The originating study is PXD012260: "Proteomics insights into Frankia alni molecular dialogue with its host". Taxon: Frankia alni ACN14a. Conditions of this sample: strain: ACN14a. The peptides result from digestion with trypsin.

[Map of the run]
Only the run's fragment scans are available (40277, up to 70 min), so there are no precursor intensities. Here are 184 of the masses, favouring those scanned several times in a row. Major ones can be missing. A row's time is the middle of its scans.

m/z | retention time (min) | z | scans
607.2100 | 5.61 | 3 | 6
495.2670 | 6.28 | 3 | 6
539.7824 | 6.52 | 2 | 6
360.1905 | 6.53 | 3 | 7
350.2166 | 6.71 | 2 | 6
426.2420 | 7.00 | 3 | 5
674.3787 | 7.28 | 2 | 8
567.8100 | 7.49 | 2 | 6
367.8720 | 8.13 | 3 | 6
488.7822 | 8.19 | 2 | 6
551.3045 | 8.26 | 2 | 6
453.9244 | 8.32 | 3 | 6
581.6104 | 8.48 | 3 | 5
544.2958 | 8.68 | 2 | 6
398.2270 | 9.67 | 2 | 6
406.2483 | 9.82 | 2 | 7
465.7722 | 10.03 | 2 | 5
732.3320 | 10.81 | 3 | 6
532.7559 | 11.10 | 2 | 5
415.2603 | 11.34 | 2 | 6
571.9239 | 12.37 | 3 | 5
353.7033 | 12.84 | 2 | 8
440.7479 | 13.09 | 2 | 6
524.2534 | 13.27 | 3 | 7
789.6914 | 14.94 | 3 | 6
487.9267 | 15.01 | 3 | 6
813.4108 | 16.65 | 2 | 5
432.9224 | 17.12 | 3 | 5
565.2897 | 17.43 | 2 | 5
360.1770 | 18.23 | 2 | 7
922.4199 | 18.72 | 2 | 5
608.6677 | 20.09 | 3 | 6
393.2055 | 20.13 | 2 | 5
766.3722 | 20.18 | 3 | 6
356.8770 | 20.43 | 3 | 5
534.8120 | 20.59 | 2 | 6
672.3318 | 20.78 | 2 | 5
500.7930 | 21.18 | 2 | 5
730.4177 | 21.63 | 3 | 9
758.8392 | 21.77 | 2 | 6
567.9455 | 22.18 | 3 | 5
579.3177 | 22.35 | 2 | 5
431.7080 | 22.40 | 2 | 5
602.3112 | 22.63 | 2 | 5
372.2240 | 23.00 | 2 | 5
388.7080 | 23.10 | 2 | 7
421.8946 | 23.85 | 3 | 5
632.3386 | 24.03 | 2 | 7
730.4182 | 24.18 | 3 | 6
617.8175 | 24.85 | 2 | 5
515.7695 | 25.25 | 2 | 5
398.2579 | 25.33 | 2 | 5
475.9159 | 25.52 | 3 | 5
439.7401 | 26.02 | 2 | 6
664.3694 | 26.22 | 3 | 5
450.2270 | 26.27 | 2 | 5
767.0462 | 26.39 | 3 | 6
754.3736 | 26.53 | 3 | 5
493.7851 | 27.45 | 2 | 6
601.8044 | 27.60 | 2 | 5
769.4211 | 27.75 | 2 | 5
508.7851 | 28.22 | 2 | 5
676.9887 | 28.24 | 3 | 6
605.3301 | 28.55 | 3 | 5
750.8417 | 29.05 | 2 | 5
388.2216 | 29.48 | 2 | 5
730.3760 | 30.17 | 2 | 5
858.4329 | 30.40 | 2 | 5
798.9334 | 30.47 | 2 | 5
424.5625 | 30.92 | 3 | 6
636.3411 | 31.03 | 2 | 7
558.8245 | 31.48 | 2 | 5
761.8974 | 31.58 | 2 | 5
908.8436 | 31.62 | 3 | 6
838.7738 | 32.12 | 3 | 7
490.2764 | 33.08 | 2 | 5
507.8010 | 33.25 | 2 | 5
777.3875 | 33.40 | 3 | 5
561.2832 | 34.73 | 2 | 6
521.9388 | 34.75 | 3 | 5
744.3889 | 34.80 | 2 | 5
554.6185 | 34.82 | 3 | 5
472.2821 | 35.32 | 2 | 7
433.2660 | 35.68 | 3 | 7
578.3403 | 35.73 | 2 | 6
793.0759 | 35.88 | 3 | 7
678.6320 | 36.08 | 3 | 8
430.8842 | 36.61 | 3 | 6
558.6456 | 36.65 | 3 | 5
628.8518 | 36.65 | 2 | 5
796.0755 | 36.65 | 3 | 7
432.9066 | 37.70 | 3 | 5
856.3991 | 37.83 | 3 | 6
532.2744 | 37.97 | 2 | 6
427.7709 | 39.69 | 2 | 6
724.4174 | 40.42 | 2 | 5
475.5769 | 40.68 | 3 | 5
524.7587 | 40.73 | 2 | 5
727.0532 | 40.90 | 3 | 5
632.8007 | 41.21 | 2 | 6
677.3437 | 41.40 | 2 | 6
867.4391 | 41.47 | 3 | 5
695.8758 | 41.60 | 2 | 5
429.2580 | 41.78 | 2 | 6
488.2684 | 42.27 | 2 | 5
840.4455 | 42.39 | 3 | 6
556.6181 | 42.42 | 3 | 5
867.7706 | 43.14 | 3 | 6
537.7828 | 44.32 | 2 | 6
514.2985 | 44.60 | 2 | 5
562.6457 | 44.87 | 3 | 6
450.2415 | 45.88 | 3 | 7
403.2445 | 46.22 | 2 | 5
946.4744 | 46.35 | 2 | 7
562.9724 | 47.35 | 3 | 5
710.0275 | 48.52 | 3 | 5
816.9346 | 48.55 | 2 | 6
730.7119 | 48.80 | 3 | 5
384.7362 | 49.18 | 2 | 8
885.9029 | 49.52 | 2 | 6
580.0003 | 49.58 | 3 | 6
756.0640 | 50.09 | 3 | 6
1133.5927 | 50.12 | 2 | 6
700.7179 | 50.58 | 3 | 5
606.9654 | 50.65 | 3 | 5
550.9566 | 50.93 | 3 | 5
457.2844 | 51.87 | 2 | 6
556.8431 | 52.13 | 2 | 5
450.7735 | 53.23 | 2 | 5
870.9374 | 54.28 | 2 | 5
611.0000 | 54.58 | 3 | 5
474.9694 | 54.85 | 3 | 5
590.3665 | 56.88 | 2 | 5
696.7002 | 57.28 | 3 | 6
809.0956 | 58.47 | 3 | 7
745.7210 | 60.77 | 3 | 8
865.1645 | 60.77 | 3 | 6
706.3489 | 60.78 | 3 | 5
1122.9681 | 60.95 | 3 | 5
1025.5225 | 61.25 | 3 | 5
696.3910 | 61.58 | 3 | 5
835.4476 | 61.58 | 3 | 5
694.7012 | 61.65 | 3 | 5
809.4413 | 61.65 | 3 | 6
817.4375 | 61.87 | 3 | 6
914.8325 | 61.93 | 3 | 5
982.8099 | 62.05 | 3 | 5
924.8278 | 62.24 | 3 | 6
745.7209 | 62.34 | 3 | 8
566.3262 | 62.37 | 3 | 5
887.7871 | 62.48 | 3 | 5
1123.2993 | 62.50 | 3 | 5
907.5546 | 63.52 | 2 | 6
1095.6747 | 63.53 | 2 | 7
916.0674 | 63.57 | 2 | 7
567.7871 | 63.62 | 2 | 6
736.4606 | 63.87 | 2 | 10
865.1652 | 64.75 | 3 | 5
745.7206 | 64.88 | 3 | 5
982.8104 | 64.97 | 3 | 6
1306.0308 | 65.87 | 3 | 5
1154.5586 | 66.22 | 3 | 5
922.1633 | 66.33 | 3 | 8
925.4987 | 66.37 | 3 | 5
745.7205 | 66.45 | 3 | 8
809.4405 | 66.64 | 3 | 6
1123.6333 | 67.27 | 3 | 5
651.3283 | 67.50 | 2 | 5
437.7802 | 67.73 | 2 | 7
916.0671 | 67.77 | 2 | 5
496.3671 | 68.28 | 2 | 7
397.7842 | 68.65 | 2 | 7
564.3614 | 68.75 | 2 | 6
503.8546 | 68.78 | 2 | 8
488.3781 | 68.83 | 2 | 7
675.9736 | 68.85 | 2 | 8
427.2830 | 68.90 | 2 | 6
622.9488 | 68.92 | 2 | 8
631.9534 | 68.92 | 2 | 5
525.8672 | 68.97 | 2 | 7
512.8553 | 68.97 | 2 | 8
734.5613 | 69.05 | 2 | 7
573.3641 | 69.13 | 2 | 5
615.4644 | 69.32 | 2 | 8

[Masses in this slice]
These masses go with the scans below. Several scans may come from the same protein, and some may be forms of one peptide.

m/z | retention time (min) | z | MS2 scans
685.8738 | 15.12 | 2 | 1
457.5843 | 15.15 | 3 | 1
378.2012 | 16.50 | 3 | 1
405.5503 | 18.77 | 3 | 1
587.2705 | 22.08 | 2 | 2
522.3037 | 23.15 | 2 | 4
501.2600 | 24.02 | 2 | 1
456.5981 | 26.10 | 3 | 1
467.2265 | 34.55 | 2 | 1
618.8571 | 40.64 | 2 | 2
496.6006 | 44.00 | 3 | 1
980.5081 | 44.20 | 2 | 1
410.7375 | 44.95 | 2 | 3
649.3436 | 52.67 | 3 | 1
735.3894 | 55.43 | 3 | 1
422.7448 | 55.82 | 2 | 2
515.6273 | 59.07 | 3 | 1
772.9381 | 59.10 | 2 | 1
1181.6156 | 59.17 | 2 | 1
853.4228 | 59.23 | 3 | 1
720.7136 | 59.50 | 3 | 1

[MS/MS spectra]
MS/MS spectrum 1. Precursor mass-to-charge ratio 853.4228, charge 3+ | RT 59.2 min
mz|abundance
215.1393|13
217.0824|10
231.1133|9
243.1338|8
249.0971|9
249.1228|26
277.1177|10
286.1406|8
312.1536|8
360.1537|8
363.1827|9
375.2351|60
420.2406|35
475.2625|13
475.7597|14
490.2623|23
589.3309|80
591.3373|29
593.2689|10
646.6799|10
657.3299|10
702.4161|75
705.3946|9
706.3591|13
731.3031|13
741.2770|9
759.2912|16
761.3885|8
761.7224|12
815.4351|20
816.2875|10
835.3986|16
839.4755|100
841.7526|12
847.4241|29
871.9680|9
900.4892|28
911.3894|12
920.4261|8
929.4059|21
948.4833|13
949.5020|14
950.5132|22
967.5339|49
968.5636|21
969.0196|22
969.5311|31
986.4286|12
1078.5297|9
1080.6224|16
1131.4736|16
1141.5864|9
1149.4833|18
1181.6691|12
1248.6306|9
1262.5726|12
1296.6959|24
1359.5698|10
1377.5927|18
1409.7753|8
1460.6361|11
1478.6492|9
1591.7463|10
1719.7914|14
First choice: EFTDEHGLGYIDTLQHIVDSLR [confident, 99%]
Peak annotations:
* 215.1393 = int(TL)
* 217.0824 = int(TD)
* 249.1228 = a2
* 277.1177 = b2
* 360.1537 = b3-H2O
* 375.2351 = y3
* 420.2406 = y7++
* 475.2625 = y8-H2O++
* 475.7597 = y8-NH3++
* 490.2623 = y4
* 589.3309 = y5
* 591.3373 = y10++
* 702.4161 = y6
* 705.3946 = y12++
* 731.3031 = a6
* 741.2770 = b6-H2O
* 759.2912 = b6
* 761.3885 = y20+++
* 761.7224 = y20+++ M+1
* 815.4351 = y14++
* 839.4755 = y7
* 847.4241 = precursor-H2O+++
* 871.9680 = y15++
* 900.4892 = y16++
* 911.3894 = b8-H2O
* 920.4261 = b16-NH3++
* 929.4059 = b8
* 950.5132 = y8-NH3
* 967.5339 = y8
* 969.0196 = y17++
* 986.4286 = b9
* 1080.6224 = y9
* 1131.4736 = b10-H2O
* 1141.5864 = y20++
* 1149.4833 = b10
* 1181.6691 = y10
* 1262.5726 = b11
* 1296.6959 = y11
* 1377.5927 = b12
* 1409.7753 = y12
* 1460.6361 = b13-H2O
* 1478.6492 = b13
* 1591.7463 = b14
* 1719.7914 = b15

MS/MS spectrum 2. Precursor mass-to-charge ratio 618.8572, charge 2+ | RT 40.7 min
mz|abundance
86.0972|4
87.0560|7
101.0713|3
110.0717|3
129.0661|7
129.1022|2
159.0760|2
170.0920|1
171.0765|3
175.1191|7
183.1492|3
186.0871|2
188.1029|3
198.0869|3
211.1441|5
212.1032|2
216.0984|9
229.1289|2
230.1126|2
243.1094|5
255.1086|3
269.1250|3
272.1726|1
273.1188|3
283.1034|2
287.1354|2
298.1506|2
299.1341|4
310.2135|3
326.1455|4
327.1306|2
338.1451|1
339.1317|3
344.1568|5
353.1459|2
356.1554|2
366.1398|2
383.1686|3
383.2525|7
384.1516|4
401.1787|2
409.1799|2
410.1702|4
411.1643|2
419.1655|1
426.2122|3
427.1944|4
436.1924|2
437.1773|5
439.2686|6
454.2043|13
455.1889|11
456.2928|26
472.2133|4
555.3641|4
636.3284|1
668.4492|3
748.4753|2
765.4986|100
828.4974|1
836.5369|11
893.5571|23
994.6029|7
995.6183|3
First choice: GANTGAPLVPLAR [confident, 99%]
Peak annotations:
* 86.0972 = imm L/I
* 87.0560 = imm N
* 101.0713 = a2
* 129.0661 = b2
* 159.0760 = int(TG)
* 175.1191 = y1
* 183.1492 = int(PL-CO)
* 186.0871 = int(AN)
* 188.1029 = int(NT-CO)
* 198.0869 = int(NT-H2O)
* 211.1441 = int(PL)
* 212.1032 = int(TGA-H2O)
* 216.0984 = int(NT)
* 229.1289 = y2-NH3
* 230.1126 = int(TGA)
* 243.1094 = b3
* 255.1086 = int(NTG-H2O)
* 269.1250 = int(ANT-H2O)
* 273.1188 = int(NTG)
* 287.1354 = int(ANT)
* 310.2135 = int(PLV)
* 326.1455 = b4-H2O
* 327.1306 = b4-NH3
* 344.1568 = b4
* 383.1686 = b5-H2O
* 383.2525 = y7++
* 384.1516 = b5-NH3
* 401.1787 = b5
* 439.2686 = y4-NH3
* 454.2043 = b6-H2O
* 455.1889 = b6-NH3
* 456.2928 = y4
* 472.2133 = b6
* 555.3641 = y5
* 668.4492 = y6
* 748.4753 = y7-NH3
* 765.4986 = y7
* 836.5369 = y8
* 893.5571 = y9
* 994.6029 = y10

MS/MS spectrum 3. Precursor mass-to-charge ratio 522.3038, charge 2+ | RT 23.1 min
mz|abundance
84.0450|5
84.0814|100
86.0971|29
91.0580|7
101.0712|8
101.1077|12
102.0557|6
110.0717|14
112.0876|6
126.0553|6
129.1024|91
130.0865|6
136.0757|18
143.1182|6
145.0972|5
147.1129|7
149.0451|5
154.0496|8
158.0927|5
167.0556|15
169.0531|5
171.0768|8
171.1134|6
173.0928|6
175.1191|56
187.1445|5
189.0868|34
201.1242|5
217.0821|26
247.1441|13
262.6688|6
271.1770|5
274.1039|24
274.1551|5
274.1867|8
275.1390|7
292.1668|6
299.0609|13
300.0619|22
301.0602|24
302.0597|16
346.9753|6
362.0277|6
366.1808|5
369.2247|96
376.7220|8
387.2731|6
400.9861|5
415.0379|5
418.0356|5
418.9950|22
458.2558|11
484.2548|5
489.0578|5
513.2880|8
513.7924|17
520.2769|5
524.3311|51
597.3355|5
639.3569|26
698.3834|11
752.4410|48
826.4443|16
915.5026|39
First choice: KYLDHLVR [confident, 99%]
Peak annotations:
* 84.0814 = imm K-NH3
* 86.0971 = imm L/I
* 101.1077 = a1
* 110.0717 = imm H
* 112.0876 = imm R-NH3
* 136.0757 = imm Y
* 158.0927 = y1-NH3
* 175.1191 = y1
* 262.6688 = y4++
* 274.1551 = b2-H2O
* 274.1867 = y2
* 275.1390 = b2-NH3
* 292.1668 = b2
* 376.7220 = y6++
* 387.2731 = y3
* 458.2558 = y7++
* 513.7924 = precursor-NH3++
* 520.2769 = b4
* 524.3311 = y4
* 639.3569 = y5
* 752.4410 = y6
* 915.5026 = y7

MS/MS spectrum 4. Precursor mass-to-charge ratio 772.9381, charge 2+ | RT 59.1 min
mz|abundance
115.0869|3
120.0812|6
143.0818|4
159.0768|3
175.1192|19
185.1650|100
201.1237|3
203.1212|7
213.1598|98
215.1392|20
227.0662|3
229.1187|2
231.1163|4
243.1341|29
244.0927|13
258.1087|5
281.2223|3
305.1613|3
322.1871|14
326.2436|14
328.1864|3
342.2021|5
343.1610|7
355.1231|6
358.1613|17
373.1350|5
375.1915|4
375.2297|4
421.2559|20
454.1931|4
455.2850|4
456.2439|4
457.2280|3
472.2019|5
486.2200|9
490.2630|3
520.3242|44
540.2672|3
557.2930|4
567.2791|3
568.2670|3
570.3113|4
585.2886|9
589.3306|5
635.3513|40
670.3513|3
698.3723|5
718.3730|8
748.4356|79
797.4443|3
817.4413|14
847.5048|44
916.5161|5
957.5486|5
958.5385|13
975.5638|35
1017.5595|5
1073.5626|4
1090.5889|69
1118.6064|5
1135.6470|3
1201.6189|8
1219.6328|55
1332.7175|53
First choice: LVLEDQVIDVVFR [confident, 99%]
Peak annotations:
* 120.0812 = imm F
* 175.1192 = y1
* 185.1650 = a2
* 201.1237 = int(ID-CO)
* 213.1598 = b2
* 215.1392 = int(LE-CO)
* 229.1187 = int(ID)
* 243.1341 = int(LE)
* 244.0927 = int(DQ)
* 305.1613 = y2-NH3
* 322.1871 = y2
* 326.2436 = b3
* 328.1864 = int(VID)
* 342.2021 = int(VLE)
* 343.1610 = int(DQV)
* 355.1231 = int(EDQ-H2O)
* 358.1613 = int(LED)
* 373.1350 = int(EDQ)
* 421.2559 = y3
* 455.2850 = b4
* 456.2439 = int(DQVI)
* 457.2280 = int(VLED)
* 472.2019 = int(EDQV)
* 486.2200 = int(LEDQ)
* 520.3242 = y4
* 570.3113 = b5
* 635.3513 = y5
* 698.3723 = b6
* 748.4356 = y6
* 797.4443 = b7
* 847.5048 = y7
* 957.5486 = y8-H2O
* 958.5385 = y8-NH3
* 975.5638 = y8
* 1073.5626 = y9-NH3
* 1090.5889 = y9
* 1201.6189 = y10-H2O
* 1219.6328 = y10
* 1332.7175 = y11
Apparently also in the isolation window: MVESLQISAQLTTVVEVDVTR (3+), giving b2 231.1163, y4 490.2630, y5 589.3306, y6 718.3730, y7 817.4413, y8 916.5161, y9 1017.5595, y10 1118.6064

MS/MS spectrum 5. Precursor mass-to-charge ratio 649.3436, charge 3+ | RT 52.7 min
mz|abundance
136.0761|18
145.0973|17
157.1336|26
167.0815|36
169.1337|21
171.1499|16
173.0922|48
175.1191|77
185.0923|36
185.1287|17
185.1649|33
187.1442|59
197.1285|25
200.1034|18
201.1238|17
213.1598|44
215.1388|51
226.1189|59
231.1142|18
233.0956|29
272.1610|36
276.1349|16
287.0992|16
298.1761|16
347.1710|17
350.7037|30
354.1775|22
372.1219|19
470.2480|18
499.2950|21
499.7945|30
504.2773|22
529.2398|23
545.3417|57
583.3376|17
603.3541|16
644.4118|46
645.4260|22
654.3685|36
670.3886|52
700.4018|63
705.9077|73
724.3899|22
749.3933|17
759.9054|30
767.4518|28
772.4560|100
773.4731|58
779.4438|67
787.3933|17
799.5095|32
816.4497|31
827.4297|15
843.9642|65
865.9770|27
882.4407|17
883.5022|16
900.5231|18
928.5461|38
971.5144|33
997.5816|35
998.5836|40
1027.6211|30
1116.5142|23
First choice: QFAQAVGMNPQQVSAVLR as its M+2 isotope [fairly confident, 85%] or something else [doubtful, 15%]
Peak annotations:
* 175.1191 = y1
* 276.1349 = b2
* 347.1710 = b3
* 354.1775 = int(PQQ)
* 499.2950 = y9++
* 499.7945 = y9++ M+1
* 529.2398 = b5-NH3
* 545.3417 = y5
* 644.4118 = y6
* 883.5022 = y8-NH3
* 900.5231 = y8
* 997.5816 = y9
* 998.5836 = y9 M+1

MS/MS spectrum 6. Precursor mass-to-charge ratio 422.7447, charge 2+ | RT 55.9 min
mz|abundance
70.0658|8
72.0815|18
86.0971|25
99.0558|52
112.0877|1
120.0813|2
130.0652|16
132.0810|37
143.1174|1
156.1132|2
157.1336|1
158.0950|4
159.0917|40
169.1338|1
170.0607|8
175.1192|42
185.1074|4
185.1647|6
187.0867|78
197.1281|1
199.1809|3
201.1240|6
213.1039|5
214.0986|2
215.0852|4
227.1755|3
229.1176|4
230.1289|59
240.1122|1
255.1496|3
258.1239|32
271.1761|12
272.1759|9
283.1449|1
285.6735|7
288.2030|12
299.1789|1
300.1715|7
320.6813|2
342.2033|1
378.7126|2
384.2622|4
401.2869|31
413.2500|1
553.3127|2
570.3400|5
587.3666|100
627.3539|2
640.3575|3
First choice: no confident match

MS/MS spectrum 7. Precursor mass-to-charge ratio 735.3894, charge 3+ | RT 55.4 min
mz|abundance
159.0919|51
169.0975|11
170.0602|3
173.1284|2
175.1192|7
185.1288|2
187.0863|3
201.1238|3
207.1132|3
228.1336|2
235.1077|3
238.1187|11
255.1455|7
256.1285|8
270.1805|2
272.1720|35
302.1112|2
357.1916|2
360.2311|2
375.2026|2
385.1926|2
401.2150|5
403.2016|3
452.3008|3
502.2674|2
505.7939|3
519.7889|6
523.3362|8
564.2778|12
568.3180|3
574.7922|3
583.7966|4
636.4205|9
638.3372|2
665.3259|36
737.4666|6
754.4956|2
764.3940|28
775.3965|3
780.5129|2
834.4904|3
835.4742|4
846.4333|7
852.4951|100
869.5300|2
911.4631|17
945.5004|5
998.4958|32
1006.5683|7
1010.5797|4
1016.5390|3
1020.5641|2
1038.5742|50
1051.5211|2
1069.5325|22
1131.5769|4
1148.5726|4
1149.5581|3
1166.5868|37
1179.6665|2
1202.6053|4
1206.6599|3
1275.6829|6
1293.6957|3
First choice: RPVVALTDWPASFVTYEPR [confident, 99%]
Peak annotations:
* 159.0919 = imm W
* 169.0975 = int(PA)
* 173.1284 = int(VT-CO)
* 175.1192 = y1
* 185.1288 = int(AL)
* 201.1238 = int(VT)
* 207.1132 = int(SF-CO)
* 235.1077 = int(SF)
* 238.1187 = int(PAS-H2O)
* 255.1455 = y2-NH3
* 256.1285 = int(PAS)
* 270.1805 = int(VVA)
* 272.1720 = y2
* 302.1112 = int(DW)
* 360.2311 = b7-H2O++
* 401.2150 = y3
* 452.3008 = b4
* 502.2674 = int(PASFV)
* 519.7889 = b9++
* 523.3362 = b5
* 564.2778 = y4
* 568.3180 = b10++
* 574.7922 = y10-H2O++
* 583.7966 = y10++
* 636.4205 = b6
* 665.3259 = y5
* 737.4666 = b7
* 764.3940 = y6
* 834.4904 = b8-H2O
* 835.4742 = b8-NH3
* 852.4951 = b8
* 911.4631 = y7
* 998.4958 = y8
* 1010.5797 = a9
* 1020.5641 = b9-H2O
* 1038.5742 = b9
* 1051.5211 = y9-H2O
* 1069.5325 = y9
* 1148.5726 = y10-H2O
* 1149.5581 = y10-NH3
* 1166.5868 = y10
* 1206.6599 = b11
* 1275.6829 = b12-H2O
* 1293.6957 = b12

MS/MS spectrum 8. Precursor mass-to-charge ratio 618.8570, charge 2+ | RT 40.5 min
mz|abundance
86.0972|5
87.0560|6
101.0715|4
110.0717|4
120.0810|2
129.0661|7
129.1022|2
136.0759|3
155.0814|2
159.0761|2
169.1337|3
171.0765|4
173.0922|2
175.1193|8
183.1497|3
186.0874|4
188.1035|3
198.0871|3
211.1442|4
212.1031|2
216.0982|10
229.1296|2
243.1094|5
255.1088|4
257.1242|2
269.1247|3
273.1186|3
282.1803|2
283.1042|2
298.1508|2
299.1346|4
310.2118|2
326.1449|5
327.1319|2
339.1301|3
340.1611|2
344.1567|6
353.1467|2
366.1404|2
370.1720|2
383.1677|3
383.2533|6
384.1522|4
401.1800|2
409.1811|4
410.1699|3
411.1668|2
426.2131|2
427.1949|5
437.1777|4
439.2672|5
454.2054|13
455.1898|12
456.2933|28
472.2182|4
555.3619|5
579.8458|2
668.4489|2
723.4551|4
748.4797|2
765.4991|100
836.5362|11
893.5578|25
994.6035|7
The same precursor as scan 2 and at about the same time. The peaks in common include that scan's y4, y5, y6, y7, y7++, y8, y9 and y10.
First choice: GANTGAPLVPLAR [confident, 99%]
Peak annotations:
* 86.0972 = imm L/I
* 87.0560 = imm N
* 101.0715 = a2
* 129.0661 = b2
* 159.0761 = int(TG)
* 175.1193 = y1
* 183.1497 = int(PL-CO)
* 186.0874 = int(AN)
* 188.1035 = int(NT-CO)
* 198.0871 = int(NT-H2O)
* 211.1442 = int(PL)
* 216.0982 = int(NT)
* 229.1296 = y2-NH3
* 243.1094 = b3
* 255.1088 = int(NTG-H2O)
* 273.1186 = int(NTG)
* 282.1803 = int(APL)
* 310.2118 = int(PLV)
* 326.1449 = b4-H2O
* 327.1319 = b4-NH3
* 344.1567 = b4
* 383.1677 = b5-H2O
* 383.2533 = y7++
* 384.1522 = b5-NH3
* 401.1800 = b5
* 439.2672 = y4-NH3
* 454.2054 = b6-H2O
* 455.1898 = b6-NH3
* 456.2933 = y4
* 472.2182 = b6
* 555.3619 = y5
* 668.4489 = y6
* 748.4797 = y7-NH3
* 765.4991 = y7
* 836.5362 = y8
* 893.5578 = y9
* 994.6035 = y10

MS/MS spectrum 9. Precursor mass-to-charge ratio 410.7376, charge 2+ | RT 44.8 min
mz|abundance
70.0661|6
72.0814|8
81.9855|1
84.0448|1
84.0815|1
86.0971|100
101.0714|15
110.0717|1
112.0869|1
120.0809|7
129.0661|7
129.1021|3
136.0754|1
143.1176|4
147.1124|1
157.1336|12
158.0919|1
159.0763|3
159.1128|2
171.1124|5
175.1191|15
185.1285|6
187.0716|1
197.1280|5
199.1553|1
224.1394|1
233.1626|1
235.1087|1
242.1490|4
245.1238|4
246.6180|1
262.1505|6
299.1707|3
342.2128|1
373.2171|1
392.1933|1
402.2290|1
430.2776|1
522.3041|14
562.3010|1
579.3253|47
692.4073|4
First choice: GALGLFSR [confident, 99%]
Peak annotations:
* 86.0971 = imm L/I
* 101.0714 = a2
* 112.0869 = imm R-NH3
* 120.0809 = imm F
* 129.0661 = b2
* 143.1176 = int(LG-CO)
* 157.1336 = int(AL-CO)
* 158.0919 = y1-NH3
* 171.1124 = int(LG)
* 175.1191 = y1
* 185.1285 = int(AL)
* 224.1394 = b3-H2O
* 235.1087 = int(FS)
* 242.1490 = b3
* 245.1238 = y2-NH3
* 262.1505 = y2
* 299.1707 = b4
* 373.2171 = y7-H2O++
* 392.1933 = y3-NH3
* 402.2290 = precursor-NH3++
* 522.3041 = y4
* 562.3010 = y5-NH3
* 579.3253 = y5
* 692.4073 = y6

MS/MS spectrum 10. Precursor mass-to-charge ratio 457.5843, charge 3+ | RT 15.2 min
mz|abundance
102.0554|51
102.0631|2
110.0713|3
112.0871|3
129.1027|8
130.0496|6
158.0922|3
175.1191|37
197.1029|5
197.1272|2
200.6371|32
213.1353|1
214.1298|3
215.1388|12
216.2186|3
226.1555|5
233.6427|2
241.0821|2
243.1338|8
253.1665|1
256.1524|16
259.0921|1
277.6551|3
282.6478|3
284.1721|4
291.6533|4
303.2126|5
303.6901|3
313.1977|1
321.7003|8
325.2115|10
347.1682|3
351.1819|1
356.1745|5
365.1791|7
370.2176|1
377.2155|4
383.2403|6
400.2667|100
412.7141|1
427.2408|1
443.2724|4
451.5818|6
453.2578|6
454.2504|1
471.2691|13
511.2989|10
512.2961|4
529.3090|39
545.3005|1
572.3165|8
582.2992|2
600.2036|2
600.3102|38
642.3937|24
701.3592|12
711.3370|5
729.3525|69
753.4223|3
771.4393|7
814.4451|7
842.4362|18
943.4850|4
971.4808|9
First choice: GRVGTEELEPKR [confident, 99%]
Peak annotations:
* 102.0554 = imm E
* 112.0871 = imm R-NH3
* 158.0922 = y1-NH3
* 175.1191 = y1
* 197.1029 = b2-NH3
* 200.6371 = y3++
* 214.1298 = b2
* 215.1388 = int(EL-CO)
* 226.1555 = int(PK)
* 241.0821 = int(EE-H2O)
* 243.1338 = int(EL)
* 256.1524 = y4-H2O++
* 259.0921 = int(EE)
* 291.6533 = b6-H2O++
* 303.2126 = y2
* 313.1977 = b3
* 321.7003 = y5++
* 356.1745 = b7-H2O++
* 365.1791 = b7++
* 370.2176 = b4
* 377.2155 = y6-H2O++
* 383.2403 = y3-NH3
* 400.2667 = y3
* 412.7141 = b8-H2O++
* 443.2724 = a5
* 451.5818 = precursor-H2O+++
* 453.2578 = b5-H2O
* 471.2691 = b5
* 511.2989 = y4-H2O
* 529.3090 = y4
* 572.3165 = a6
* 582.2992 = b6-H2O
* 600.3102 = b6
* 642.3937 = y5
* 701.3592 = a7
* 711.3370 = b7-H2O
* 729.3525 = b7
* 753.4223 = y6-H2O
* 771.4393 = y6
* 814.4451 = a8
* 842.4362 = b8
* 943.4850 = a9
* 971.4808 = b9

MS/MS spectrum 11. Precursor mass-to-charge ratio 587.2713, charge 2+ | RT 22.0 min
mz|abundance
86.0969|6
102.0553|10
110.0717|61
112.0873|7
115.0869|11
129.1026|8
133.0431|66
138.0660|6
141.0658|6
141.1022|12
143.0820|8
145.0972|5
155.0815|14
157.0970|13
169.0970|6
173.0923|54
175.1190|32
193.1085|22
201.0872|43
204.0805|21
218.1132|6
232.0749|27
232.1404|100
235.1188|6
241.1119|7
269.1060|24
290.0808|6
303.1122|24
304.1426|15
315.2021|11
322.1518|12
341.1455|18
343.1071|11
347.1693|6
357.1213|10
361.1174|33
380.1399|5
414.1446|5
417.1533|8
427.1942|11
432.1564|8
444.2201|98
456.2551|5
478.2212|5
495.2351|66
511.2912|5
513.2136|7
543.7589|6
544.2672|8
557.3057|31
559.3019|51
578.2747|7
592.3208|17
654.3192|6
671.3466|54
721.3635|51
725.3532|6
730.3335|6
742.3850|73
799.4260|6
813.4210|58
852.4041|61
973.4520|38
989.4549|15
First choice: AEC[Carbamidomethyl]AANLPDGR [confident, 99%]
Peak annotations:
* 86.0969 = imm L/I
* 102.0553 = imm E
* 112.0873 = imm R-NH3
* 115.0869 = int(AA-CO)
* 133.0431 = imm C(cam)
* 143.0820 = int(AA)
* 173.0923 = a2
* 175.1190 = y1
* 201.0872 = b2
* 204.0805 = int(C[Carbamidomethyl]A-CO)
* 232.0749 = int(C[Carbamidomethyl]A)
* 232.1404 = y2
* 290.0808 = int(EC[Carbamidomethyl])
* 303.1122 = int(C[Carbamidomethyl]AA)
* 343.1071 = b3-H2O
* 347.1693 = y3
* 361.1174 = b3
* 414.1446 = b4-H2O
* 417.1533 = int(C[Carbamidomethyl]AAN)
* 427.1942 = y4-NH3
* 432.1564 = b4
* 444.2201 = y4
* 478.2212 = y9-H2O++
* 557.3057 = y5
* 654.3192 = y6-NH3
* 671.3466 = y6
* 725.3532 = y7-NH3
* 742.3850 = y7
* 813.4210 = y8
* 973.4520 = y9
Apparently also in the isolation window: SPHMEAFQAR (2+), giving b3 322.1518, y5 592.3208, y6 721.3635, y7 852.4041

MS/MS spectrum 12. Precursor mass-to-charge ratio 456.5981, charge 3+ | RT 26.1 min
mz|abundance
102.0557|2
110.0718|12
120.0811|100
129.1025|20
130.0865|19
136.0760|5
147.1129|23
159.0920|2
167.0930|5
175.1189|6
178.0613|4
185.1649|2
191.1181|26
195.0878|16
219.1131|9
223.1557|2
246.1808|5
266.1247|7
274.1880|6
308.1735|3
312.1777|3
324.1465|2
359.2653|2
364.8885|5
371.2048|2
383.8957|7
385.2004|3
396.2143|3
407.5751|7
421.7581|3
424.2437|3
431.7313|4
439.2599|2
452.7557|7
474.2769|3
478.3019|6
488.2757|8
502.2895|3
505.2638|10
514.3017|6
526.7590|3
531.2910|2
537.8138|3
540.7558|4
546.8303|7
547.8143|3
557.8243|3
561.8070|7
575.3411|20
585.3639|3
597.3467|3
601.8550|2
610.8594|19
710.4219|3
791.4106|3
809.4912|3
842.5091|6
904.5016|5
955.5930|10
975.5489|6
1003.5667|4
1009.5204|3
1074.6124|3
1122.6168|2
First choice: FAGHLTRPELVK [confident, 99%]
Peak annotations:
* 102.0557 = imm E
* 110.0718 = imm H
* 120.0811 = imm F
* 129.1025 = y1-H2O
* 130.0865 = y1-NH3
* 147.1129 = y1
* 167.0930 = int(GH-CO)
* 191.1181 = a2
* 195.0878 = int(GH)
* 219.1131 = b2
* 246.1808 = y2
* 266.1247 = int(AGH)
* 308.1735 = int(GHL)
* 359.2653 = y3
* 364.8885 = y9+++
* 383.8957 = y10+++
* 407.5751 = y11+++
* 421.7581 = y7++
* 478.3019 = y8++
* 505.2638 = b9++
* 546.8303 = y9++
* 561.8070 = b10++
* 575.3411 = y10++
* 585.3639 = y5
* 601.8550 = y11-H2O++
* 610.8594 = y11++
* 842.5091 = y7
* 955.5930 = y8
* 1009.5204 = b9

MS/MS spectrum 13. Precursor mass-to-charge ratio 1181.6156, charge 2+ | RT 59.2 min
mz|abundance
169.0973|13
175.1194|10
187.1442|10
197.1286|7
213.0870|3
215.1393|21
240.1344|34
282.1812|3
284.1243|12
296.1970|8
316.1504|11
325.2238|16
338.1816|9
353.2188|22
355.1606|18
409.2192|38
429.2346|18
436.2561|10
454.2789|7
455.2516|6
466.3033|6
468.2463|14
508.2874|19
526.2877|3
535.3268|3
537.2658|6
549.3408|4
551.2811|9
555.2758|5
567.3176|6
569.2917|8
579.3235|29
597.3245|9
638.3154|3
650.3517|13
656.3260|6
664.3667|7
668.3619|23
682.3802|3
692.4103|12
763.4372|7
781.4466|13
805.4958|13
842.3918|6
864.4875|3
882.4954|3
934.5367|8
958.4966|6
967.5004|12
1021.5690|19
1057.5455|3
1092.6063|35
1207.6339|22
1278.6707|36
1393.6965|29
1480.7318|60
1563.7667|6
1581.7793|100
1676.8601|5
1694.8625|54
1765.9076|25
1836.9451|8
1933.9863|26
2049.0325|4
First choice: LTVDPAALTSDADASELLAVAYR [confident, 99%]
Peak annotations:
* 169.0973 = int(PA)
* 175.1194 = y1
* 187.1442 = a2
* 197.1286 = b2-H2O
* 213.0870 = int(DP)
* 215.1393 = b2
* 240.1344 = int(PAA)
* 284.1243 = int(DPA)
* 296.1970 = b3-H2O
* 316.1504 = int(TVD)
* 338.1816 = y2
* 353.2188 = int(PAAL)
* 355.1606 = int(DPAA)
* 409.2192 = y3
* 429.2346 = b4
* 508.2874 = y4
* 526.2877 = b5
* 579.3235 = y5
* 597.3245 = b6
* 650.3517 = b7-H2O
* 668.3619 = b7
* 692.4103 = y6
* 763.4372 = b8-H2O
* 781.4466 = b8
* 805.4958 = y7
* 864.4875 = b9-H2O
* 882.4954 = b9
* 934.5367 = y8
* 958.4966 = y19-H2O++
* 967.5004 = y19++
* 1021.5690 = y9
* 1092.6063 = y10
* 1207.6339 = y11
* 1278.6707 = y12
* 1393.6965 = y13
* 1480.7318 = y14
* 1563.7667 = y15-H2O
* 1581.7793 = y15
* 1676.8601 = y16-H2O
* 1694.8625 = y16
* 1765.9076 = y17
* 1836.9451 = y18
* 1933.9863 = y19
* 2049.0325 = y20

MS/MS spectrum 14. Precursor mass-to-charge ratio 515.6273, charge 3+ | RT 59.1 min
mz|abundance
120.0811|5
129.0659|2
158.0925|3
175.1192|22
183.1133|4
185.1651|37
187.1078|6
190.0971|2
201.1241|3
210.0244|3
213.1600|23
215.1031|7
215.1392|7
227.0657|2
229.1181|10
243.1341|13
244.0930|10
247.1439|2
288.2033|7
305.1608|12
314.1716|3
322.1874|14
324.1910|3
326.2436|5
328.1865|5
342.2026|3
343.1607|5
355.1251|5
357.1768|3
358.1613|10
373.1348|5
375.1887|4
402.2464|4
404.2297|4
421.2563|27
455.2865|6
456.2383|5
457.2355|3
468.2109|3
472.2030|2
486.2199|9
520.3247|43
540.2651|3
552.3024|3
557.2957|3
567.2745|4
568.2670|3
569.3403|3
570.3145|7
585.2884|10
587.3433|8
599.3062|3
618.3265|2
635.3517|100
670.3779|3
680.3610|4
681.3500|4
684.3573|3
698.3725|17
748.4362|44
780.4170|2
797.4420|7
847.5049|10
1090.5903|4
Same neutral mass as scan 4, in a different charge state and at about the same time. The peaks in common include scan 4's y1, y2, y3, y4, y5, y6, y7 and y9.
First choice: LVLEDQVIDVVFR [confident, 99%]
Peak annotations:
* 120.0811 = imm F
* 158.0925 = y1-NH3
* 175.1192 = y1
* 185.1651 = a2
* 187.1078 = int(DV-CO)
* 201.1241 = int(ID-CO)
* 213.1600 = b2
* 215.1031 = int(DV)
* 215.1392 = int(LE-CO)
* 229.1181 = int(ID)
* 243.1341 = int(LE)
* 244.0930 = int(DQ)
* 247.1439 = int(VF)
* 305.1608 = y2-NH3
* 314.1716 = int(DVV)
* 322.1874 = y2
* 324.1910 = int(VLE-H2O)
* 326.2436 = b3
* 328.1865 = int(VID)
* 342.2026 = int(VLE)
* 343.1607 = int(DQV)
* 355.1251 = int(EDQ-H2O)
* 358.1613 = int(LED)
* 373.1348 = int(EDQ)
* 404.2297 = y3-NH3
* 421.2563 = y3
* 455.2865 = b4
* 472.2030 = int(EDQV)
* 486.2199 = int(LEDQ)
* 520.3247 = y4
* 552.3024 = b5-H2O
* 570.3145 = b5
* 618.3265 = y5-NH3
* 635.3517 = y5
* 670.3779 = a6
* 680.3610 = b6-H2O
* 681.3500 = b6-NH3
* 698.3725 = b6
* 748.4362 = y6
* 780.4170 = b7-NH3
* 797.4420 = b7
* 847.5049 = y7
* 1090.5903 = y9

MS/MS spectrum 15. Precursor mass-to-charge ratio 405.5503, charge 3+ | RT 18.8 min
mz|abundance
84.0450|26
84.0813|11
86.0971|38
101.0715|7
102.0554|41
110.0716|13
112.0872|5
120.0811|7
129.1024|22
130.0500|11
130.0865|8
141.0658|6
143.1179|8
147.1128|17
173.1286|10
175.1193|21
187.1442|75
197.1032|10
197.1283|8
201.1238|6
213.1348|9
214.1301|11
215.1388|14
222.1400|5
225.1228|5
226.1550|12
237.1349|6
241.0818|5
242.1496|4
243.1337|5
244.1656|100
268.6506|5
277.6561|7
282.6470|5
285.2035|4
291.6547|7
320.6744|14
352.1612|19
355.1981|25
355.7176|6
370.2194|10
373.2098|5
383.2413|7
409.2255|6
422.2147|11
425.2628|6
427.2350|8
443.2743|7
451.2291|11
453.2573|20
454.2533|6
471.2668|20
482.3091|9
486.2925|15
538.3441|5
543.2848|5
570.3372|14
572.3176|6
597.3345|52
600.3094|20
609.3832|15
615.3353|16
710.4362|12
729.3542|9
Against scan 10, the neutral mass is about 156.10 Da lighter. The peaks in common include that scan's b2, b4, b5, b6 and b7. Shifted by that mass: scan 10's y2 to 147.1128 (y1 here), y3 to 244.1656 (y2 here), y4 to 373.2098 (y3 here), y5 to 486.2925 (y4 here), y6 to 615.3353 (y5 here).
First choice: GRVGTEELEPK [confident, 99%]
Peak annotations:
* 84.0450 = imm E-H2O
* 84.0813 = imm K-NH3
* 86.0971 = imm L/I
* 102.0554 = imm E
* 112.0872 = imm R-NH3
* 129.1024 = y1-H2O
* 130.0865 = y1-NH3
* 147.1128 = y1
* 197.1032 = b2-NH3
* 214.1301 = b2
* 215.1388 = int(EL-CO)
* 225.1228 = int(EL-H2O)
* 226.1550 = y2-H2O
* 243.1337 = int(EL)
* 244.1656 = y2
* 285.2035 = a3
* 291.6547 = b6-H2O++
* 355.1981 = y3-H2O
* 370.2194 = b4
* 373.2098 = y3
* 443.2743 = a5
* 453.2573 = b5-H2O
* 471.2668 = b5
* 486.2925 = y4
* 572.3176 = a6
* 600.3094 = b6
* 615.3353 = y5
* 729.3542 = b7

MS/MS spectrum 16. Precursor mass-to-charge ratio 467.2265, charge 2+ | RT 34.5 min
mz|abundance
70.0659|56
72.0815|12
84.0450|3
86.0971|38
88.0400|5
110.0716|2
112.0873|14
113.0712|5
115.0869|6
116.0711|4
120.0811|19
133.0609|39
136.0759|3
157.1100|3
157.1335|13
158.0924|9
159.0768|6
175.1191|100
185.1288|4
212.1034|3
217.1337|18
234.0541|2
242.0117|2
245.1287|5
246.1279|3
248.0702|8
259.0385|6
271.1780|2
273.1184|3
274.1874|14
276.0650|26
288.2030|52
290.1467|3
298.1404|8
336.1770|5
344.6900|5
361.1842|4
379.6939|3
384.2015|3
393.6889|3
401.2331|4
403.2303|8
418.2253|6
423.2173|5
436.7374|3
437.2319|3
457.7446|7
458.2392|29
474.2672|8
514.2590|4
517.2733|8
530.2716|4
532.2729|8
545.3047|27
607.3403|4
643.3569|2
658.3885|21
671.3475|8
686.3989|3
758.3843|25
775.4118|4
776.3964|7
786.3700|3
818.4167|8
First choice: DC[Carbamidomethyl]LAADLR [confident, 99%]
Peak annotations:
* 86.0971 = imm L/I
* 88.0400 = a1
* 112.0873 = imm R-NH3
* 157.1100 = y1-H2O
* 157.1335 = int(LA-CO)
* 158.0924 = y1-NH3
* 175.1191 = y1
* 185.1288 = int(LA)
* 248.0702 = a2
* 271.1780 = y2-NH3
* 276.0650 = b2
* 288.2030 = y2
* 403.2303 = y3
* 474.2672 = y4
* 545.3047 = y5
* 658.3885 = y6
* 818.4167 = y7

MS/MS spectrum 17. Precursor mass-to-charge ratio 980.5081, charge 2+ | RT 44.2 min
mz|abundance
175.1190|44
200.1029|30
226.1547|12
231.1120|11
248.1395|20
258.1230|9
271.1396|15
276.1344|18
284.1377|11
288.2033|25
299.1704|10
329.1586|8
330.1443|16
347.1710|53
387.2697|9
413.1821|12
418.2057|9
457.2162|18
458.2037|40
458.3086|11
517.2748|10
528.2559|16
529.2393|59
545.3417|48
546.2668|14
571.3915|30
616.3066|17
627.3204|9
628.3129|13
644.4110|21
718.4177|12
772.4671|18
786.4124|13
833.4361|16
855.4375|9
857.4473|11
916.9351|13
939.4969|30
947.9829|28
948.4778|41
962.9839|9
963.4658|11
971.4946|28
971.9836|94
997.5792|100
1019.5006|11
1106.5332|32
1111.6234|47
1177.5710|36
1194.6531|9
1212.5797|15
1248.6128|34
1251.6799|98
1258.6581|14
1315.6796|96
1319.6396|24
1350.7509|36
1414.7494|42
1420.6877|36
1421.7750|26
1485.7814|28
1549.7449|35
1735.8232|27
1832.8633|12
First choice: QFAQAVGM[Oxidation]NPQQVSAVLR [confident, 99%]
Peak annotations:
* 175.1190 = y1
* 200.1029 = int(AQ)
* 248.1395 = a2
* 258.1230 = b2-H2O
* 271.1396 = int(AQA)
* 276.1344 = b2
* 288.2033 = y2
* 299.1704 = int(QAV)
* 329.1586 = b3-H2O
* 330.1443 = b3-NH3
* 347.1710 = b3
* 387.2697 = y3
* 418.2057 = int(FAQA)
* 457.2162 = b4-H2O
* 458.2037 = b4-NH3
* 458.3086 = y4
* 528.2559 = b5-H2O
* 529.2393 = b5-NH3
* 545.3417 = y5
* 546.2668 = b5
* 627.3204 = b6-H2O
* 628.3129 = b6-NH3
* 644.4110 = y6
* 772.4671 = y7
* 971.4946 = precursor-H2O++
* 997.5792 = y9
* 1111.6234 = y10
* 1194.6531 = y11-CH4SO
* 1251.6799 = y12-CH4SO
* 1258.6581 = y11
* 1315.6796 = y12
* 1350.7509 = y13-CH4SO
* 1414.7494 = y13
* 1485.7814 = y14
Apparently also in the isolation window: KPWETAAASADDELTSLR (2+), giving b2 226.1547, y7 833.4361, b8 855.4375, y9 1019.5006, y10 1106.5332, y11 1177.5710, y12 1248.6128, y13 1319.6396, y14 1420.6877, y15 1549.7449, y16 1735.8232, y17 1832.8633

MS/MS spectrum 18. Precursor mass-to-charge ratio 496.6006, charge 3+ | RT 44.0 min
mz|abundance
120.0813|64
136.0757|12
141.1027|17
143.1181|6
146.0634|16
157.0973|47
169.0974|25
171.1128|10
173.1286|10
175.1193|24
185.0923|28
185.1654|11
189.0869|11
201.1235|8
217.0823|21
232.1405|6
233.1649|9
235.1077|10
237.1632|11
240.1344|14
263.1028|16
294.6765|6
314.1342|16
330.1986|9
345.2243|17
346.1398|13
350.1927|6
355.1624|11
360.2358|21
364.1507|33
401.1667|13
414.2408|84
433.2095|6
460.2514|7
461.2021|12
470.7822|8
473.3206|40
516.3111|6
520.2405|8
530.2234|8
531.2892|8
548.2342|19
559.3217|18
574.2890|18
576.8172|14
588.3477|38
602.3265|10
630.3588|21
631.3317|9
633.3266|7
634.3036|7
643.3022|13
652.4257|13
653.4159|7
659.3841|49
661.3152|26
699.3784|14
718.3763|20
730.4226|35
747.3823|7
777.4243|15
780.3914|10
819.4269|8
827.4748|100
First choice: SPTDFLPAADLGRK [confident, 99%]
Peak annotations:
* 120.0813 = imm F
* 141.1027 = int(PA-CO)
* 143.1181 = int(LG-CO)
* 157.0973 = a2
* 169.0974 = int(PA)
* 171.1128 = int(LG)
* 185.0923 = b2
* 189.0869 = int(TD-CO)
* 217.0823 = int(TD)
* 235.1077 = int(DF-CO)
* 237.1632 = y4++
* 240.1344 = int(PAA)
* 263.1028 = int(DF)
* 294.6765 = y5++
* 314.1342 = int(PTD)
* 330.1986 = y6++
* 346.1398 = int(TDF-H2O)
* 355.1624 = int(PAAD)
* 360.2358 = y3
* 364.1507 = int(TDF)
* 401.1667 = b4
* 414.2408 = y8++
* 461.2021 = int(PTDF)
* 470.7822 = y9++
* 473.3206 = y4
* 520.2405 = a5
* 530.2234 = b5-H2O
* 548.2342 = b5
* 574.2890 = int(PTDFL)
* 588.3477 = y5
* 633.3266 = a6
* 659.3841 = y6
* 661.3152 = b6
* 730.4226 = y7
* 827.4748 = y8

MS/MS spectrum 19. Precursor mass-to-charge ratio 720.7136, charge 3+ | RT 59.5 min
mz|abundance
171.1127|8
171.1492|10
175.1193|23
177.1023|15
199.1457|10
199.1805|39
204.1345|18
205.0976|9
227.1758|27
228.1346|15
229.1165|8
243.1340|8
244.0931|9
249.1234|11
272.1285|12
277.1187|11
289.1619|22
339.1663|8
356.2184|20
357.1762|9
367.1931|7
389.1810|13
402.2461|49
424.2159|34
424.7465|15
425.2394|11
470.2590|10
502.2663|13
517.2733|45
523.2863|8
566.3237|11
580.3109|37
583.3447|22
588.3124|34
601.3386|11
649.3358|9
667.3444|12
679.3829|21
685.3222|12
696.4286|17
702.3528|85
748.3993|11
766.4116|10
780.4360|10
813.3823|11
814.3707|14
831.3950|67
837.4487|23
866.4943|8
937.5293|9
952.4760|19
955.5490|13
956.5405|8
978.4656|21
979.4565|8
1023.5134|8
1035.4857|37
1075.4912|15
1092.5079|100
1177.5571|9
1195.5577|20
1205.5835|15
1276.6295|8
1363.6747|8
First choice: LLELNITSALGGFENADINR [confident, 99%]
Peak annotations:
* 171.1127 = int(LG)
* 175.1193 = y1
* 177.1023 = int(GF-CO)
* 199.1805 = a2
* 205.0976 = int(GF)
* 227.1758 = b2
* 228.1346 = int(LN)
* 229.1165 = int(DI)
* 243.1340 = int(LE)
* 244.0931 = int(EN)
* 249.1234 = int(FE-CO)
* 277.1187 = int(FE)
* 289.1619 = y2
* 339.1663 = int(ELN-H2O)
* 356.2184 = b3
* 357.1762 = int(ELN)
* 402.2461 = y3
* 470.2590 = int(LELN)
* 517.2733 = y4
* 566.3237 = b5-NH3
* 583.3447 = b5
* 588.3124 = y5
* 685.3222 = y6-NH3
* 696.4286 = b6
* 702.3528 = y6
* 813.3823 = y7-H2O
* 814.3707 = y7-NH3
* 831.3950 = y7
* 866.4943 = b8-H2O
* 937.5293 = b9-H2O
* 955.5490 = b9
* 978.4656 = y8
* 1035.4857 = y9
* 1075.4912 = y10-NH3
* 1092.5079 = y10
* 1205.5835 = y11
* 1276.6295 = y12

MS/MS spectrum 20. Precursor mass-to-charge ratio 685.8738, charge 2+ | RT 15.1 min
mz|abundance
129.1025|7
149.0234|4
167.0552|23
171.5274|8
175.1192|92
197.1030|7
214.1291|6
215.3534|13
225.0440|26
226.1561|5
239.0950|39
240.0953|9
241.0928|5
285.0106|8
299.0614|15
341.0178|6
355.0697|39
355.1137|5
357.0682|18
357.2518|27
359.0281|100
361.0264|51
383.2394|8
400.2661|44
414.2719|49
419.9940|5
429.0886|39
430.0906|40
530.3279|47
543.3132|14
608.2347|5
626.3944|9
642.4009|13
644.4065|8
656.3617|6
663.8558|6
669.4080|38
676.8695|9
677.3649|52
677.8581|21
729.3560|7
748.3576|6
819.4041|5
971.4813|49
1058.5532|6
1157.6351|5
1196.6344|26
The same neutral mass as scan 10, in a different charge state and at about the same time. Recurring here: that scan's b2, b7, b9, y1, y3 and y5.
First choice: GRVGTEELEPKR [fairly confident, 90%]
Peak annotations:
* 175.1192 = y1
* 197.1030 = b2-NH3
* 214.1291 = b2
* 383.2394 = y3-NH3
* 400.2661 = y3
* 642.4009 = y5
* 676.8695 = precursor-H2O++
* 677.3649 = precursor-NH3++
* 729.3560 = b7
* 971.4813 = b9
* 1058.5532 = y9
* 1157.6351 = y10
* 1196.6344 = b11

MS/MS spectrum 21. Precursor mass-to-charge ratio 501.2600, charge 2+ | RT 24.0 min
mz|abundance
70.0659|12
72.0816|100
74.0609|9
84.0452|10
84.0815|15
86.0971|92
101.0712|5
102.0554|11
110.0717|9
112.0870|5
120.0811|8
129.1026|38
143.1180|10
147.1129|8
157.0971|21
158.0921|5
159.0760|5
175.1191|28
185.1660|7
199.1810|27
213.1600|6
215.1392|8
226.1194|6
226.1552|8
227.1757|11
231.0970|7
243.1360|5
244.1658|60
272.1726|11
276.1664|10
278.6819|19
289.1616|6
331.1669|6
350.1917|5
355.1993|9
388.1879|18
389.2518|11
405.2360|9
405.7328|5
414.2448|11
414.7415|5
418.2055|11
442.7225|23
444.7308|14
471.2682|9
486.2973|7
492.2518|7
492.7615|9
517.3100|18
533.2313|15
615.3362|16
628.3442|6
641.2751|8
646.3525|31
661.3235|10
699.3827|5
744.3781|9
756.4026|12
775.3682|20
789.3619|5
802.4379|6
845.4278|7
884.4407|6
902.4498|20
Relative to scan 15, this peptide measures about 213.12 Da lighter. Shared peaks include that scan's y1, y2, y4 and y5. Shifted by that mass: that scan's b4 to 157.0971 (b2 here).
First choice: VGTEELEPK [confident, 99%]
Peak annotations:
* 70.0659 = imm P
* 72.0816 = imm V
* 74.0609 = imm T
* 84.0452 = imm E-H2O
* 84.0815 = imm K-NH3
* 86.0971 = imm L/I
* 102.0554 = imm E
* 129.1026 = a2
* 147.1129 = y1
* 157.0971 = b2
* 159.0760 = int(GT)
* 215.1392 = int(EL-CO)
* 226.1552 = y2-H2O
* 231.0970 = int(TE)
* 243.1360 = int(EL)
* 244.1658 = y2
* 355.1993 = y3-H2O
* 442.7225 = y8-H2O++
* 486.2973 = y4
* 492.2518 = precursor-H2O++
* 615.3362 = y5
* 744.3781 = y6
* 845.4278 = y7
* 884.4407 = y8-H2O
* 902.4498 = y8

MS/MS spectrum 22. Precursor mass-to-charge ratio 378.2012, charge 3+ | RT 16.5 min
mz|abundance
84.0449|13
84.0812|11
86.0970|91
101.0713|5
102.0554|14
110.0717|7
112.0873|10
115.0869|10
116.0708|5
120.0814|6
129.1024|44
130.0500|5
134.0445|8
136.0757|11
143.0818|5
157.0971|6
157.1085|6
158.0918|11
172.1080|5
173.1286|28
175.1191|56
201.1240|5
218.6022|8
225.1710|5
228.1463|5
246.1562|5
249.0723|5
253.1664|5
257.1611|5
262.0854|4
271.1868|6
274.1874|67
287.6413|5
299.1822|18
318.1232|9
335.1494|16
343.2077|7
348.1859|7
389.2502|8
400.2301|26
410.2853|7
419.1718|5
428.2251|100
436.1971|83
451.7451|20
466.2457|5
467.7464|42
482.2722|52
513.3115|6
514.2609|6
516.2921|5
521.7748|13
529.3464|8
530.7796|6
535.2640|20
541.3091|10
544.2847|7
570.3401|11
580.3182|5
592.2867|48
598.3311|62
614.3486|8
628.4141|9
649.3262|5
First choice: RAAELGVTC[Carbamidomethyl]R [confident, 99%]
Peak annotations:
* 84.0449 = imm E-H2O
* 86.0970 = imm L/I
* 102.0554 = imm E
* 112.0873 = imm R-NH3
* 115.0869 = int(AA-CO)
* 129.1024 = int(GV-CO)
* 143.0818 = int(AA)
* 157.0971 = int(GV)
* 157.1085 = y1-H2O
* 158.0918 = y1-NH3
* 173.1286 = int(VT-CO)
* 175.1191 = y1
* 201.1240 = int(VT)
* 218.6022 = y3++
* 228.1463 = b2
* 262.0854 = int(TC[Carbamidomethyl])
* 271.1868 = a3
* 287.6413 = y5-H2O++
* 299.1822 = b3
* 318.1232 = y2-NH3
* 335.1494 = y2
* 400.2301 = a4
* 419.1718 = y3-NH3
* 428.2251 = b4
* 436.1971 = y3
* 513.3115 = a5
* 535.2640 = y4
* 541.3091 = b5
* 580.3182 = b6-H2O
* 592.2867 = y5
* 598.3311 = b6

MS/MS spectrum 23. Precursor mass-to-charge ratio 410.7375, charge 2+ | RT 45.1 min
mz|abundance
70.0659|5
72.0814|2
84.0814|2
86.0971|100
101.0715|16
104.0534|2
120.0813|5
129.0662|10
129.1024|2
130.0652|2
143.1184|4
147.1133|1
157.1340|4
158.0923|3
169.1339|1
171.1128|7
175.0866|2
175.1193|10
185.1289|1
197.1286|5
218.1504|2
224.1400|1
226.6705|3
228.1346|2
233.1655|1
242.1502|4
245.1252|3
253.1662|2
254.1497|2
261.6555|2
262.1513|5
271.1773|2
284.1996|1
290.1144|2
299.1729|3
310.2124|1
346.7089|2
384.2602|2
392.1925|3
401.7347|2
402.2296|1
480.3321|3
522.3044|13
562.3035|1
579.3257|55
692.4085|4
The same precursor as scan 9 and at about the same time. Shared peaks include scan 9's b2, b3, b4, y1, y2, y4, y5 and y6.
First choice: GALGLFSR [confident, 99%]
Peak annotations:
* 86.0971 = imm L/I
* 101.0715 = a2
* 120.0813 = imm F
* 129.0662 = b2
* 143.1184 = int(LG-CO)
* 157.1340 = int(AL-CO)
* 158.0923 = y1-NH3
* 171.1128 = int(LG)
* 175.1193 = y1
* 185.1289 = int(AL)
* 224.1400 = b3-H2O
* 242.1502 = b3
* 245.1252 = y2-NH3
* 261.6555 = y4++
* 262.1513 = y2
* 271.1773 = a4
* 284.1996 = int(LGL)
* 299.1729 = b4
* 346.7089 = y6++
* 392.1925 = y3-NH3
* 401.7347 = precursor-H2O++
* 522.3044 = y4
* 562.3035 = y5-NH3
* 579.3257 = y5
* 692.4085 = y6

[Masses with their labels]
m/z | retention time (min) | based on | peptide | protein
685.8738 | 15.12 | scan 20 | GRVGTEELEPKR | Glycosyl transferase (Q0RPI0)
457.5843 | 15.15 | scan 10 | GRVGTEELEPKR | Glycosyl transferase (Q0RPI0)
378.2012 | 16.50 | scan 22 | RAAELGVTC[Carbamidomethyl]R | Glycosyl transferase (Q0RPI0)
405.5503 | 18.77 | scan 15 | GRVGTEELEPK | Glycosyl transferase (Q0RPI0)
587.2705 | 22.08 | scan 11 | AEC[Carbamidomethyl]AANLPDGR | Glutathionylspermidine synthase pre-ATP-grasp-like domain-containing protein (Q0RGT8)
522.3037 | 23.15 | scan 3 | KYLDHLVR | Glutathionylspermidine synthase pre-ATP-grasp-like domain-containing protein (Q0RGT8)
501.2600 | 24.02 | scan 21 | VGTEELEPK | Glycosyl transferase (Q0RPI0)
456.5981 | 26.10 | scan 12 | FAGHLTRPELVK | Glycosyl transferase (Q0RPI0)
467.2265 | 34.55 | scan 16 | DC[Carbamidomethyl]LAADLR | Glutathionylspermidine synthase pre-ATP-grasp-like domain-containing protein (Q0RGT8)
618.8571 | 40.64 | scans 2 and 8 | GANTGAPLVPLAR | Glutathionylspermidine synthase pre-ATP-grasp-like domain-containing protein (Q0RGT8)
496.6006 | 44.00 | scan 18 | SPTDFLPAADLGRK | Glutathionylspermidine synthase pre-ATP-grasp-like domain-containing protein (Q0RGT8)
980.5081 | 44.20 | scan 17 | QFAQAVGM[Oxidation]NPQQVSAVLR | Glutathionylspermidine synthase pre-ATP-grasp-like domain-containing protein (Q0RGT8)
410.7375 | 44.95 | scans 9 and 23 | GALGLFSR | Glutathionylspermidine synthase pre-ATP-grasp-like domain-containing protein (Q0RGT8)
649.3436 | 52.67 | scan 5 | QFAQAVGMNPQQVSAVLR as its M+2 isotope | Glutathionylspermidine synthase pre-ATP-grasp-like domain-containing protein (Q0RGT8)
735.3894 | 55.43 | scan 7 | RPVVALTDWPASFVTYEPR | Glutathionylspermidine synthase pre-ATP-grasp-like domain-containing protein (Q0RGT8)
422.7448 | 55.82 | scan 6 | unlabelled | -
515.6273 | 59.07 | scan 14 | LVLEDQVIDVVFR | Glutathionylspermidine synthase pre-ATP-grasp-like domain-containing protein (Q0RGT8)
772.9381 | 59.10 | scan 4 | LVLEDQVIDVVFR | Glutathionylspermidine synthase pre-ATP-grasp-like domain-containing protein (Q0RGT8)
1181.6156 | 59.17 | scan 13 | LTVDPAALTSDADASELLAVAYR | Glutathionylspermidine synthase pre-ATP-grasp-like domain-containing protein (Q0RGT8)
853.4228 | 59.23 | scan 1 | EFTDEHGLGYIDTLQHIVDSLR | Glutathionylspermidine synthase pre-ATP-grasp-like domain-containing protein (Q0RGT8)
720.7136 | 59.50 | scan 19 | LLELNITSALGGFENADINR | Glutathionylspermidine synthase pre-ATP-grasp-like domain-containing protein (Q0RGT8)

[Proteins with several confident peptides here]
- Scans 1, 2, 3, 4, 5, 7, 8, 9, 11, 13, 14, 16, 17, 18, 19 and 23: 12 peptides of Glutathionylspermidine synthase pre-ATP-grasp-like domain-containing protein (FRAAL4656, Q0RGT8). These scans cover residues 7-50, 66-73, 93-123, 135-154, 164-215, 245-257 and 283-290 of its 472 residues.
- Scans 10, 12, 15, 20, 21 and 22: 5 peptides of Glycosyl transferase (FRAAL1901, Q0RPI0). These scans cover residues 274-295 and 376-387 of its 417 residues.